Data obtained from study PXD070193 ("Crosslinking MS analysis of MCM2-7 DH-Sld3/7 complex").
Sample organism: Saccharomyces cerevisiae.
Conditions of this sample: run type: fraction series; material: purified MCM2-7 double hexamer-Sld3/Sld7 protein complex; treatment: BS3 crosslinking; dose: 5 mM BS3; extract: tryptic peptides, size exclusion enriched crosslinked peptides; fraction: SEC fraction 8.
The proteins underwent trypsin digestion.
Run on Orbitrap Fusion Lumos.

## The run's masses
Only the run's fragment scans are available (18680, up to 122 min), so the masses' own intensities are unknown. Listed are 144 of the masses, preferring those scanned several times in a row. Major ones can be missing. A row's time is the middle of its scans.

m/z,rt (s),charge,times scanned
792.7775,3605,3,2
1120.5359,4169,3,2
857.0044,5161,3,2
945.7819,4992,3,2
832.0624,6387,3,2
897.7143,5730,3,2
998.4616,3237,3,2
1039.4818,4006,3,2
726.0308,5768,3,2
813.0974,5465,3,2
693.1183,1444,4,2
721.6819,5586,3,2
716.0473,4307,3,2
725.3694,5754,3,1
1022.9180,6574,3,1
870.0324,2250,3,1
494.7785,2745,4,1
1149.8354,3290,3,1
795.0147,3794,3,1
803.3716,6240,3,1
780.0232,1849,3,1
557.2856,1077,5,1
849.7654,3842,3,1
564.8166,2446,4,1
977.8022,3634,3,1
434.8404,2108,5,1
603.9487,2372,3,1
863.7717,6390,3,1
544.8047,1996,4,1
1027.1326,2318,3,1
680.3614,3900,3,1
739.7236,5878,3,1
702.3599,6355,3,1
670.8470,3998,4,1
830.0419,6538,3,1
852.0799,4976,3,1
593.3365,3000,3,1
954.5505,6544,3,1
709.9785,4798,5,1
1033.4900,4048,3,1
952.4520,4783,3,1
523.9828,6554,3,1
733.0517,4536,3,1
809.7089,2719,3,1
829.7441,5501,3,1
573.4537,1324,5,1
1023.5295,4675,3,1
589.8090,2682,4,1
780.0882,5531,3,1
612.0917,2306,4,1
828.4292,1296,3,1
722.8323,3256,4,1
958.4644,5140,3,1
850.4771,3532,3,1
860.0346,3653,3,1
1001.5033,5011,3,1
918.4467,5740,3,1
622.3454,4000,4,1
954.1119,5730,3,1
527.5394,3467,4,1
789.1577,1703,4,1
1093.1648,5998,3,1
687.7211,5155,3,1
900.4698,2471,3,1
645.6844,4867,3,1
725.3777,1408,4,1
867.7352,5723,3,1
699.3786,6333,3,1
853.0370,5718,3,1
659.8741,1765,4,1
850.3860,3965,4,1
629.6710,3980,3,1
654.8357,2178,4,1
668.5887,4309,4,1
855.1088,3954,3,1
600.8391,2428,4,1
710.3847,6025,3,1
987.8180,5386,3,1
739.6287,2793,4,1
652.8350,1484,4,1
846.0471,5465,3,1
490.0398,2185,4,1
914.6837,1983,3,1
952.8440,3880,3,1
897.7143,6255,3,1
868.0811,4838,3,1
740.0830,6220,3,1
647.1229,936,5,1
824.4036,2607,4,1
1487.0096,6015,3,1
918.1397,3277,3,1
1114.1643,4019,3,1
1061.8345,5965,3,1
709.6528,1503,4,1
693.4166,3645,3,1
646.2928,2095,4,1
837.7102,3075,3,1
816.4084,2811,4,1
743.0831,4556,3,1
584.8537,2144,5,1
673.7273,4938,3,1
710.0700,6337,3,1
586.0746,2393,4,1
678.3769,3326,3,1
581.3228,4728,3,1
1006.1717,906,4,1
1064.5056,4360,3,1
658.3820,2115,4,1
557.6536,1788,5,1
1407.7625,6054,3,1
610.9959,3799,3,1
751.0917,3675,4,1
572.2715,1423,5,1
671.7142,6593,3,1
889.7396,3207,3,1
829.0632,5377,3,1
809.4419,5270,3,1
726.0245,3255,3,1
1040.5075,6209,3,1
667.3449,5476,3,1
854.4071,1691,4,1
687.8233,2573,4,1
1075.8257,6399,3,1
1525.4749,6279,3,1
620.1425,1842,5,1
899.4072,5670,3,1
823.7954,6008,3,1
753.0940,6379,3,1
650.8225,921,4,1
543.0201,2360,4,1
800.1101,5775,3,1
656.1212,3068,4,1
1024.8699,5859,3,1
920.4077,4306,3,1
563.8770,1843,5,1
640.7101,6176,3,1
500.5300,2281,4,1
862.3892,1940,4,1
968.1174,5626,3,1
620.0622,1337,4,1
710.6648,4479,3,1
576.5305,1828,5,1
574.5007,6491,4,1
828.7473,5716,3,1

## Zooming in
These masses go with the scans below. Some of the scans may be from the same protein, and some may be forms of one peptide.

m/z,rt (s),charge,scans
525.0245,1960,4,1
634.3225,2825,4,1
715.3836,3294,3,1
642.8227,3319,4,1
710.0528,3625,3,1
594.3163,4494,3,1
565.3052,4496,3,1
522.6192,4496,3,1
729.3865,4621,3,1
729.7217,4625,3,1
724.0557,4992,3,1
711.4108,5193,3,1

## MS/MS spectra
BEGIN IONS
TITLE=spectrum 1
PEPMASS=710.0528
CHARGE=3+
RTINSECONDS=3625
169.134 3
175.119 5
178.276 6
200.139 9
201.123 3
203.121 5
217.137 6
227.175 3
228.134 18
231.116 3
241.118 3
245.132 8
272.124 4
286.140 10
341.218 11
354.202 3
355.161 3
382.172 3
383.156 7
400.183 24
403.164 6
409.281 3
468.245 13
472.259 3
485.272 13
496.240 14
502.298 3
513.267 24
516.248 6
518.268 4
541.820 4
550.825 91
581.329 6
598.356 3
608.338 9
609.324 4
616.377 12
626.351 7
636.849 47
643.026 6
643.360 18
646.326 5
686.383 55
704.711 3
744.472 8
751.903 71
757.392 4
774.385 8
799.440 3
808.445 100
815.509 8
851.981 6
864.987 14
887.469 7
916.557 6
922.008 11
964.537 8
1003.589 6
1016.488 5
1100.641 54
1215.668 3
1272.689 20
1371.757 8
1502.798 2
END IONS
Annotated peaks: 175.119 y1, 200.139 AK internal, 203.121 MV-CO internal, 217.137 LM-CO internal, 227.175 IL internal, 228.134 IN internal, 231.116 MV internal, 245.132 LM internal, 272.124 VGD internal, 286.140 b3, 341.218 INI internal, 382.172 b4-H2O, 383.156 b4-NH3, 400.183 b4, 403.164 MVGD internal, 472.259 NILM internal, 485.272 a5, 496.240 b5-NH3, 502.298 y9++, 513.267 b5, 541.820 y10-H2O++, 550.825 y10++, 598.356 a6, 608.338 y11++, 609.324 b6-NH3, 616.377 y5, 626.351 b6, 636.849 y12++, 686.383 y13++, 744.472 y6, 751.903 y14++, 757.392 b7, 799.440 y15-H2O++, 808.445 y15++, 815.509 y7, 864.987 y16++, 916.557 y8, 922.008 y17++, 1003.589 y9, 1100.641 y10, 1215.668 y11, 1272.689 y12, 1371.757 y13, 1502.798 y14
Assignment: GDINILMVGDPSTAKSQLLR
Confidence in the match: 0.99
From: DNA replication licensing factor MCM3 (MCM3, P24279)

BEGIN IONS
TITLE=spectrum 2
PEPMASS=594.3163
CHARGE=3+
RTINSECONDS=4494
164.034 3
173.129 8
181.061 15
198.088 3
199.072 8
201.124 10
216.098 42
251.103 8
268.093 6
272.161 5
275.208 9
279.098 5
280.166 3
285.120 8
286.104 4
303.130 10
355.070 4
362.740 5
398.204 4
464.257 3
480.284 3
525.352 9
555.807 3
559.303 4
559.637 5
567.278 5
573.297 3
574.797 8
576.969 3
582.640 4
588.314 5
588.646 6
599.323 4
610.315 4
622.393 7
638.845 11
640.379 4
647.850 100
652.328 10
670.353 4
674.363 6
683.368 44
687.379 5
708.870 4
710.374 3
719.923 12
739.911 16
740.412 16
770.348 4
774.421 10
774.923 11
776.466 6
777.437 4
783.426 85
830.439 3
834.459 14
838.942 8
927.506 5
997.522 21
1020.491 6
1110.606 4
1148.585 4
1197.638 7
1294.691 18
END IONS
Annotated peaks: 173.129 SL-CO internal, 198.088 b2-H2O, 199.072 b2-NH3, 201.124 SL internal, 216.098 b2, 272.161 SLA internal, 275.208 y2, 285.120 b3-H2O, 286.104 b3-NH3, 303.130 b3, 398.204 b4-H2O, 525.352 y4, 555.807 y9++, 567.278 b6-NH3, 588.314 precursor-H2O+++, 588.646 precursor-NH3+++, 599.323 y10++, 638.845 y11-H2O++, 640.379 y5, 647.850 y11++, 674.363 y12-H2O++, 683.368 y12++, 739.911 y13++, 740.412 y13++ isotope, 774.421 y14-H2O++, 774.923 y14-H2O++ isotope, 777.437 y6, 783.426 y14++, 834.459 y7, 838.942 y15-NH3++, 997.522 y8, 1110.606 y9, 1197.638 y10, 1294.691 y11
Assignment: SQSLAPSIYGHDHIKK
Confidence in the match: 0.99
From: DNA replication licensing factor MCM3 (MCM3, P24279)

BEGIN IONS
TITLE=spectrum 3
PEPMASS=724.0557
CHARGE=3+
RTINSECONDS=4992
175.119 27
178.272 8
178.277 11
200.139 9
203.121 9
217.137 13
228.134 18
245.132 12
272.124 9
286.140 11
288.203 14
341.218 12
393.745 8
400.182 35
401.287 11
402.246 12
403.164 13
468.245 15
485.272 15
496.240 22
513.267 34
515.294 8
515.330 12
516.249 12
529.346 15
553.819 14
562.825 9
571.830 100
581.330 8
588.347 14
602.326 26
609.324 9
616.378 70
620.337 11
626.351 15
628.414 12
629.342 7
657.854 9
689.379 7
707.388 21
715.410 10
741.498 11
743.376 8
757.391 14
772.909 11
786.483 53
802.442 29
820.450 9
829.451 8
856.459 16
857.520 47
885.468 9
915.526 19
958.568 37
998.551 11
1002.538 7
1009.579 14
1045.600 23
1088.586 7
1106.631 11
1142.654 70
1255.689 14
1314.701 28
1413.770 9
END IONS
Against scan 1, this peptide measures about 42.01 Da heavier. Recurring here: that scan's b3, b4, b5, b6, b7, y1 and y5. Shifted by that mass: scan 1's y6 to 786.483, y7 to 857.520, y8 to 958.568, y9 to 1045.600, y10 to 1142.654.
Annotated peaks: 175.119 y1, 200.139 IN-CO internal, 217.137 LM-CO internal, 228.134 IN internal, 245.132 LM internal, 272.124 VGD internal, 286.140 b3, 288.203 y2, 341.218 INI internal, 393.745 y6++, 400.182 b4, 401.287 y3, 403.164 MVGD internal, 485.272 a5, 496.240 b5-NH3, 513.267 b5, 529.346 y4, 562.825 y10-H2O++, 571.830 y10++, 609.324 b6-NH3, 616.378 y5, 620.337 y11-H2O++, 626.351 b6, 629.342 y11++, 657.854 y12++, 707.388 y13++, 757.391 b7, 772.909 y14++, 786.483 y6, 820.450 y15-H2O++, 829.451 y15++, 856.459 b8, 857.520 y7, 958.568 y8, 1045.600 y9, 1142.654 y10, 1314.701 y12, 1413.770 y13
Assignment: GDINILMVGDPSTAK[Acetyl]SQLLR
Confidence in the match: 0.90
From: DNA replication licensing factor MCM3 (MCM3, P24279)

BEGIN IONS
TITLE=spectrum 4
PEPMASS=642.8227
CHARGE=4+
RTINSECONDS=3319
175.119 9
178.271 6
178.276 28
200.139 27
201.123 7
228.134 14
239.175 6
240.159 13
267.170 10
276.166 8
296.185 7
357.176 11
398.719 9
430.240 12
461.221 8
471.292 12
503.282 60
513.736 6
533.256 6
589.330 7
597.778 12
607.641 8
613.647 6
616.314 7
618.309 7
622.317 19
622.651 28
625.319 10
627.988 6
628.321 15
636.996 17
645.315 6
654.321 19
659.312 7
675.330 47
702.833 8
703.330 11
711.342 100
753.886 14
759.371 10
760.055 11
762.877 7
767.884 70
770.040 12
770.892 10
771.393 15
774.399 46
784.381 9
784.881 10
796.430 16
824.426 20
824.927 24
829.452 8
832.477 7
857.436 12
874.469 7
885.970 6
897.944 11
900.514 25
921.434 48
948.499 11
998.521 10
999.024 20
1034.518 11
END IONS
Annotated peaks: 200.139 a2, 201.123 y2-NH3, 228.134 b2, 357.176 b3, 461.221 y9++, 503.282 y5, 597.778 b11++, 618.309 y6, 622.317 y12-H2O++, 645.315 b12-H2O++, 654.321 b12++, 675.330 y7, 702.833 b13-NH3++, 703.330 b13-NH3++ isotope, 711.342 b13++, 759.371 b14-NH3++, 767.884 b14++, 774.399 y8, 784.381 b22+++, 824.426 b15++, 824.927 b15++ isotope, 857.436 y9-CH4SO, 897.944 b16++, 921.434 y9, 1034.518 y10
Assignment: NLEN[Deamidated]GSHLRGDINILM[Oxidation]VGDPSTAK
Confidence in the match: 0.90
From: DNA replication licensing factor MCM3 (MCM3, P24279)

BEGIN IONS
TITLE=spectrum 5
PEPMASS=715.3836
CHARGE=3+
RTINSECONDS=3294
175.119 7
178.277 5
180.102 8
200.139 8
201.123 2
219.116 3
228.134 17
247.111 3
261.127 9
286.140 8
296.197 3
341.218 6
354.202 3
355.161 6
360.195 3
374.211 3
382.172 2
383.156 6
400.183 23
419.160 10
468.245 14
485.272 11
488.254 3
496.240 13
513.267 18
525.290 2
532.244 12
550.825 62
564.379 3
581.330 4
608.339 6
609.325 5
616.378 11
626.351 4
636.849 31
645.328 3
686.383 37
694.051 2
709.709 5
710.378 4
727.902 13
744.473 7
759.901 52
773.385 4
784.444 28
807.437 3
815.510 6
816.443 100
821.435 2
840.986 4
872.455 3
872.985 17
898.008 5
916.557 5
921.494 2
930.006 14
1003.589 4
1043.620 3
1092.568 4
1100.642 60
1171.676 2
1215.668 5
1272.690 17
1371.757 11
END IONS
Compared with scan 1, this peptide measures about 15.99 Da heavier. The peaks in common include scan 1's y10, y10++, y11, y11++, y12, y12++, y13 and y13++. Moved by the same mass, divided by the ion's charge: scan 1's b7 to 773.385, y14++ to 759.901, y15++ to 816.443, y16++ to 872.985, y17++ to 930.006.
Annotated peaks: 175.119 y1, 200.139 AK internal, 219.116 M[Oxidation]V-CO internal, 228.134 IN internal, 247.111 M[Oxidation]V internal, 261.127 LM[Oxidation] internal, 286.140 b3, 341.218 INI internal, 360.195 LM[Oxidation]V internal, 374.211 ILM[Oxidation] internal, 382.172 b4-H2O, 383.156 b4-NH3, 400.183 b4, 419.160 M[Oxidation]VGD internal, 485.272 a5, 488.254 NILM[Oxidation] internal, 496.240 b5-NH3, 513.267 b5, 550.825 y10++, 608.339 y11++, 609.325 b6-NH3, 616.378 y5, 626.351 b6, 636.849 y12++, 686.383 y13++, 694.051 precursor-CH4SO+++, 709.709 precursor-NH3+++, 727.902 y14-CH4SO++, 744.473 y6, 759.901 y14++, 773.385 b7, 784.444 y15-CH4SO++, 807.437 y15-H2O++, 815.510 y7, 816.443 y15++, 840.986 y16-CH4SO++, 872.455 b8, 872.985 y16++, 898.008 y17-CH4SO++, 916.557 y8, 921.494 y17-NH3++, 930.006 y17++, 1003.589 y9, 1100.642 y10, 1215.668 y11, 1272.690 y12, 1371.757 y13
Assignment: GDINILM[Oxidation]VGDPSTAKSQLLR
Confidence in the match: 0.99
From: DNA replication licensing factor MCM3 (MCM3, P24279)

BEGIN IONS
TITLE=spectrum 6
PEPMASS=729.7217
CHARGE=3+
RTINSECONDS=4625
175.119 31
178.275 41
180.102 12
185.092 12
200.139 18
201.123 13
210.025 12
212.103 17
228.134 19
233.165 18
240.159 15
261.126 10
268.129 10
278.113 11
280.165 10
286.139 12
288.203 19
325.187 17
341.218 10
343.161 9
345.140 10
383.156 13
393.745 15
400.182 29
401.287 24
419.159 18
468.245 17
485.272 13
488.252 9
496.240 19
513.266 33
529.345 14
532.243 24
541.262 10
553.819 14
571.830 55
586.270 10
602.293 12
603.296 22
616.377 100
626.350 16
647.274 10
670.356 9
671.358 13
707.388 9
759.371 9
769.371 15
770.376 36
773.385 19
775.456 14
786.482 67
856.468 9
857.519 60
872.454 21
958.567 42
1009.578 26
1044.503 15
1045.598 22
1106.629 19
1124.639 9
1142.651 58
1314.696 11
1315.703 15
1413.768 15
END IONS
Annotated peaks: 175.119 y1, 185.092 PS internal, 200.139 IN-CO internal, 228.134 IN internal, 261.126 LM[Oxidation] internal, 268.129 b3-H2O, 286.139 b3, 288.203 y2, 341.218 INI internal, 343.161 DIN internal, 383.156 b4-NH3, 393.745 y6++, 400.182 b4, 401.287 y3, 419.159 M[Oxidation]VGD internal, 485.272 a5, 488.252 NILM[Oxidation] internal, 496.240 b5-NH3, 513.266 b5, 529.345 y4, 571.830 y10++, 616.377 y5, 626.350 b6, 707.388 y13++, 773.385 b7, 786.482 y6, 857.519 y7, 872.454 b8, 958.567 y8, 1044.503 b10, 1045.598 y9, 1124.639 y10-H2O, 1142.651 y10, 1314.696 y12, 1315.703 y12 isotope, 1413.768 y13
Assignment: GDINILM[Oxidation]VGDPSTAK[Acetyl]SQLLR at M+1
Confidence in the match: 0.99
From: DNA replication licensing factor MCM3 (MCM3, P24279)

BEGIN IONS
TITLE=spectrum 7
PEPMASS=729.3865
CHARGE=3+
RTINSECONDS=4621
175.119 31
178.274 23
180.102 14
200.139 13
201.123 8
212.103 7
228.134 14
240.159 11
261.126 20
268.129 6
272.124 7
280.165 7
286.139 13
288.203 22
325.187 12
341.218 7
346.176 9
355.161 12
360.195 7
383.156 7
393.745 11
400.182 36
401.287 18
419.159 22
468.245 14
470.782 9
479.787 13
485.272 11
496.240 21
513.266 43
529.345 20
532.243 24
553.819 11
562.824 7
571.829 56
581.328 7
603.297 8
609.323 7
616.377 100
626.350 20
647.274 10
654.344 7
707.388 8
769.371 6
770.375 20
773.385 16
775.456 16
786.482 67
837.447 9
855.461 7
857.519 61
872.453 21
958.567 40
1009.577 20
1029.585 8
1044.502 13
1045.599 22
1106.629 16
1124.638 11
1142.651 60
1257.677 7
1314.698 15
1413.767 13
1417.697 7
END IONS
Against scan 3, this peptide measures about 15.99 Da heavier. Recurring here: scan 3's y7, y8, y9, y10, y10++, y12, y13 and y13++. Moved by the same mass, divided by the ion's charge: that scan's b7 to 773.385, b8 to 872.453, y15++ to 837.447.
Annotated peaks: 175.119 y1, 200.139 IN-CO internal, 228.134 IN internal, 261.126 LM[Oxidation] internal, 268.129 b3-H2O, 272.124 VGD internal, 286.139 b3, 288.203 y2, 341.218 INI internal, 360.195 LM[Oxidation]V internal, 383.156 b4-NH3, 393.745 y6++, 400.182 b4, 401.287 y3, 419.159 M[Oxidation]VGD internal, 470.782 y8-H2O++, 479.787 y8++, 485.272 a5, 496.240 b5-NH3, 513.266 b5, 529.345 y4, 562.824 y10-H2O++, 571.829 y10++, 609.323 b6-NH3, 616.377 y5, 626.350 b6, 707.388 y13++, 773.385 b7, 786.482 y6, 837.447 y15++, 857.519 y7, 872.453 b8, 958.567 y8, 1044.502 b10, 1045.599 y9, 1124.638 y10-H2O, 1142.651 y10, 1257.677 y11, 1314.698 y12, 1413.767 y13
Assignment: GDINILM[Oxidation]VGDPSTAK[Acetyl]SQLLR
Confidence in the match: 0.90
From: DNA replication licensing factor MCM3 (MCM3, P24279)

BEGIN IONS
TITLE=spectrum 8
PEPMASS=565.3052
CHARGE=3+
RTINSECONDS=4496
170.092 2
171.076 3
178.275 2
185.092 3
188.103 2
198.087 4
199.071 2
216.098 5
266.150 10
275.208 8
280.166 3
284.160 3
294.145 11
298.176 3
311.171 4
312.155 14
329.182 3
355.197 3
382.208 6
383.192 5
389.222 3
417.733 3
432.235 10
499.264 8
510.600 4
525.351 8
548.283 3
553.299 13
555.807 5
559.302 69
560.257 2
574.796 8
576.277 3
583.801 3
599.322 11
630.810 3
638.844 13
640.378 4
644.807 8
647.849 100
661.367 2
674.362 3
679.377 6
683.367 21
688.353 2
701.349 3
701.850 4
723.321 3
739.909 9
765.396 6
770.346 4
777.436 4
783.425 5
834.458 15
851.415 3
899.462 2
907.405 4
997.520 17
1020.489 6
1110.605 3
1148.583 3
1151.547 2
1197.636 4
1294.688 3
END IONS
Relative to scan 2, this peptide measures about 87.03 Da lighter. Shared peaks include that scan's y9++, y10, y10++, y11, y11++, y12++, y13++ and y14++. Shifted by that mass: scan 2's b3 to 216.098 (b2 here).
Annotated peaks: 185.092 PS internal, 188.103 a2, 198.087 b2-H2O, 199.071 b2-NH3, 216.098 b2, 275.208 y2, 280.166 PSI-H2O internal, 298.176 PSI internal, 311.171 b3-H2O, 312.155 b3-NH3, 329.182 b3, 382.208 b4-H2O, 383.192 b4-NH3, 389.222 y6++, 417.733 y7++, 499.264 y8++, 525.351 y4, 555.807 y9++, 559.302 precursor-H2O+++, 576.277 b11-H2O++, 599.322 y10++, 638.844 y11-H2O++, 640.378 y5, 644.807 b12-H2O++, 647.849 y11++, 674.362 y12-H2O++, 679.377 b7-H2O, 683.367 y12++, 701.349 b13-H2O++, 701.850 b13-H2O++ isotope, 739.909 y13++, 765.396 b14-H2O++, 777.436 y6, 783.425 y14++, 834.458 y7, 899.462 b9-H2O, 997.520 y8, 1110.605 y9, 1151.547 b11-H2O, 1197.636 y10, 1294.688 y11
Assignment: QSLAPSIYGHDHIKK
Confidence in the match: 0.99
From: DNA replication licensing factor MCM3 (MCM3, P24279)

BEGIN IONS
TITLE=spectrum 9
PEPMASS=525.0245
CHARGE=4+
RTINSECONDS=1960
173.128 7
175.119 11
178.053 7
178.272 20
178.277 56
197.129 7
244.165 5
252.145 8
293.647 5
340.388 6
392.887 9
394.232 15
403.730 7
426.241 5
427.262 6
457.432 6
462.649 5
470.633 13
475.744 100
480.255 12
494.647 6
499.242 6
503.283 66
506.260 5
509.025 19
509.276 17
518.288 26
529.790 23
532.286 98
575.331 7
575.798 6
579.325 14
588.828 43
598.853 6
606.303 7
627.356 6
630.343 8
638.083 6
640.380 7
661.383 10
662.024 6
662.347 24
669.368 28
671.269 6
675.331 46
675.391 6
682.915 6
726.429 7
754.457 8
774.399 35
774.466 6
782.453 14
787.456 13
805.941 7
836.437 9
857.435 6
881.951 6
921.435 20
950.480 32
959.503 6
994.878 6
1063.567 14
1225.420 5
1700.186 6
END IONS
Compared with scan 4, the neutral mass is about 471.19 Da lighter. The peaks in common include scan 4's y5, y7, y8 and y9. Shifted by that mass, divided by the ion's charge: scan 4's b13++ to 475.744 (b9++ here), b14++ to 532.286 (b10++ here), b15++ to 588.828 (b11++ here), b16++ to 662.347 (b12++ here).
Annotated peaks: 252.145 y5++, 392.887 b11+++, 475.744 b9++, 503.283 y5, 509.025 precursor-CH4SO++++, 509.276 precursor-CH4SO++++ isotope, 532.286 b10++, 588.828 b11++, 662.347 b12++, 675.331 y7, 774.399 y8, 836.437 b8, 857.435 y9-CH4SO, 921.435 y9, 950.480 b9, 1063.567 b10
Assignment: GSHLRGDINILM[Oxidation]VGDPSTAK
Confidence in the match: 0.90
From: DNA replication licensing factor MCM3 (MCM3, P24279)

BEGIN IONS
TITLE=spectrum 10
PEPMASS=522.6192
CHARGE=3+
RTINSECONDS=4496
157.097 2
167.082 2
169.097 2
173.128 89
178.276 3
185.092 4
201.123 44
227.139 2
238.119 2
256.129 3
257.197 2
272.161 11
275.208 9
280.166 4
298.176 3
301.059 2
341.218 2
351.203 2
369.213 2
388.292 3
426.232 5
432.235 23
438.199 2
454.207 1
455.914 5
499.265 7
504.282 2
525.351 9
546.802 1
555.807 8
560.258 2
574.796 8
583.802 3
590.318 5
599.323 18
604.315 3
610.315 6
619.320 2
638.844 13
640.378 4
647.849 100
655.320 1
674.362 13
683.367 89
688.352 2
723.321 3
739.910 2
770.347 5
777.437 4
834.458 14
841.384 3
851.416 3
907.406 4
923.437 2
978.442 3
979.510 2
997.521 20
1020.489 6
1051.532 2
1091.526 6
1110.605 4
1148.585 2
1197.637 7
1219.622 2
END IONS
Against scan 8, this peptide measures about 128.06 Da lighter. Shared peaks include that scan's y8++, y9, y9++, y10, y10++, y11++, y12++ and y13++. Shifted by that mass: scan 8's b3 to 201.123 (b2 here).
Annotated peaks: 157.097 PS-CO internal, 167.082 PS-H2O internal, 169.097 AP internal, 173.128 a2, 185.092 PS internal, 201.123 b2, 238.119 APS-H2O internal, 256.129 APS internal, 257.197 y2-H2O, 272.161 b3, 275.208 y2, 280.166 PSI-H2O internal, 298.176 PSI internal, 341.218 a4, 351.203 b4-H2O, 369.213 b4, 388.292 y3, 432.235 y11+++, 455.914 y12+++, 499.265 y8++, 525.351 y4, 546.802 y9-H2O++, 555.807 y9++, 590.318 y10-H2O++, 599.323 y10++, 638.844 y11-H2O++, 640.378 y5, 647.849 y11++, 655.320 PSIYGH internal, 674.362 y12-H2O++, 683.367 y12++, 739.910 y13++, 777.437 y6, 834.458 y7, 979.510 y8-H2O, 997.521 y8, 1110.605 y9, 1197.637 y10
Assignment: SLAPSIYGHDHIKK
Confidence in the match: 0.99
From: DNA replication licensing factor MCM3 (MCM3, P24279)

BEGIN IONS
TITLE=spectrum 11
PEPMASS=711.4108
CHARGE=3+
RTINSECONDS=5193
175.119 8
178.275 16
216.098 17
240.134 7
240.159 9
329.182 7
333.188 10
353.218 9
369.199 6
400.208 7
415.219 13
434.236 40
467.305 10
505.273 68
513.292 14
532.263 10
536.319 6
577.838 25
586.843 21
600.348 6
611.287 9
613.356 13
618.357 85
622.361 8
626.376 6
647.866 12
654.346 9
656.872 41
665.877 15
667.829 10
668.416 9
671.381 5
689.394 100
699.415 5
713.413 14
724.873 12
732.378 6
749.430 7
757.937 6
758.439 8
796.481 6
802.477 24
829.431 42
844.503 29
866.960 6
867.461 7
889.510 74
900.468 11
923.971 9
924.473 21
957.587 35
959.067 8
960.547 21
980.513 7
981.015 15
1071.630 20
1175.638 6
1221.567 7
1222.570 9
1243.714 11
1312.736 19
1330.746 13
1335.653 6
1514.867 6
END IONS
Annotated peaks: 175.119 y1, 216.098 b2, 329.182 b3, 333.188 y3, 434.236 y4, 505.273 y5, 536.319 b9++, 577.838 b10-H2O++, 586.843 b10++, 600.348 y6-H2O, 613.356 b11-H2O++, 618.357 y6, 622.361 b11++, 656.872 b12-H2O++, 665.877 b12++, 671.381 y7-H2O, 689.394 y7, 713.413 b13-H2O++, 749.430 b14-NH3++, 757.937 b14++, 758.439 b14++ isotope, 802.477 y8, 844.503 b7, 889.510 y9, 957.587 b8, 959.067 y18++, 960.547 y10, 1071.630 b9, 1175.638 y12, 1243.714 b11, 1312.736 b12-H2O, 1330.746 b12, 1514.867 b14
Assignment: SQLLRFVLNTASLAIATTGR
Confidence in the match: 0.99
From: DNA replication licensing factor MCM3 (MCM3, P24279)

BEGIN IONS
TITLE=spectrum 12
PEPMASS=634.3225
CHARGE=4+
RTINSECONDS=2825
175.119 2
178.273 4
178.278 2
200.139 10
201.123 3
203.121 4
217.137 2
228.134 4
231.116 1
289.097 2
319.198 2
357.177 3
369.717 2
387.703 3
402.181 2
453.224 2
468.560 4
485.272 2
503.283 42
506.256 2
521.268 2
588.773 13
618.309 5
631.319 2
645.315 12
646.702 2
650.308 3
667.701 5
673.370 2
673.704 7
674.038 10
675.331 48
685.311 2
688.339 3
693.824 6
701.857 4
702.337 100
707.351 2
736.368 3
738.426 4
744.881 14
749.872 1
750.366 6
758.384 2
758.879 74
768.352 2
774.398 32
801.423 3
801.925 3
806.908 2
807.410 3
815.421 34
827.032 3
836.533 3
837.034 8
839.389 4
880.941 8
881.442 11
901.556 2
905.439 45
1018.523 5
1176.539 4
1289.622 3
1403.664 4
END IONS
Relative to scan 4, the neutral mass is about 34.00 Da lighter. The peaks in common include scan 4's b2, b3, y5, y6, y7 and y8. Shifted by that mass, divided by the ion's charge: scan 4's b16++ to 880.941.
Annotated peaks: 200.139 a2, 201.123 y2-NH3, 203.121 MV-CO internal, 228.134 b2, 231.116 MV internal, 319.198 y3, 357.177 b3, 387.703 y8++, 453.224 y9++, 468.560 b13+++, 485.272 y5-H2O, 503.283 y5, 506.256 b14+++, 588.773 b11++, 618.309 y6, 645.315 b12++, 675.331 y7, 693.824 b13-NH3++, 702.337 b13++, 749.872 b14-H2O++, 750.366 b14-NH3++, 758.879 b14++, 774.398 y8, 806.908 b15-NH3++, 807.410 y23+++, 815.421 b15++, 880.941 b16++, 881.442 b16++ isotope, 905.439 y9, 1018.523 y10, 1176.539 b11, 1289.622 b12, 1403.664 b13
Assignment: NLEN[Ammonia-loss]GSHLRGDINILMVGDPSTAK
Confidence in the match: 0.65
Alternative assignments: anything else (confidence 0.35)
From: DNA replication licensing factor MCM3 (MCM3, P24279), if the peptide is right

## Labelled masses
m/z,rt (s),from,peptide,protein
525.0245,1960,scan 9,GSHLRGDINILM[Oxidation]VGDPSTAK,MCM3
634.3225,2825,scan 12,NLEN[Ammonia-loss]GSHLRGDINILMVGDPSTAK (uncertain),"MCM3, if the peptide is right"
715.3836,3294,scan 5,GDINILM[Oxidation]VGDPSTAKSQLLR,MCM3
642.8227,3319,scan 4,NLEN[Deamidated]GSHLRGDINILM[Oxidation]VGDPSTAK,MCM3
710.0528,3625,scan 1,GDINILMVGDPSTAKSQLLR,MCM3
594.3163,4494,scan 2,SQSLAPSIYGHDHIKK,MCM3
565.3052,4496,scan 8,QSLAPSIYGHDHIKK,MCM3
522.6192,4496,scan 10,SLAPSIYGHDHIKK,MCM3
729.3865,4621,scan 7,GDINILM[Oxidation]VGDPSTAK[Acetyl]SQLLR,MCM3
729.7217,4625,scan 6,GDINILM[Oxidation]VGDPSTAK[Acetyl]SQLLR at M+1,MCM3
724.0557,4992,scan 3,GDINILMVGDPSTAK[Acetyl]SQLLR,MCM3
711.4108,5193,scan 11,SQLLRFVLNTASLAIATTGR,MCM3

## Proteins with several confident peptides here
- Scans 1, 2, 3, 4, 5, 6, 7, 8, 9, 10 and 11: 7 peptides of DNA replication licensing factor MCM3 (MCM3, P24279). These scans cover residues 364-379 and 392-435 of its 971 residues. Scan 12 may belong here too.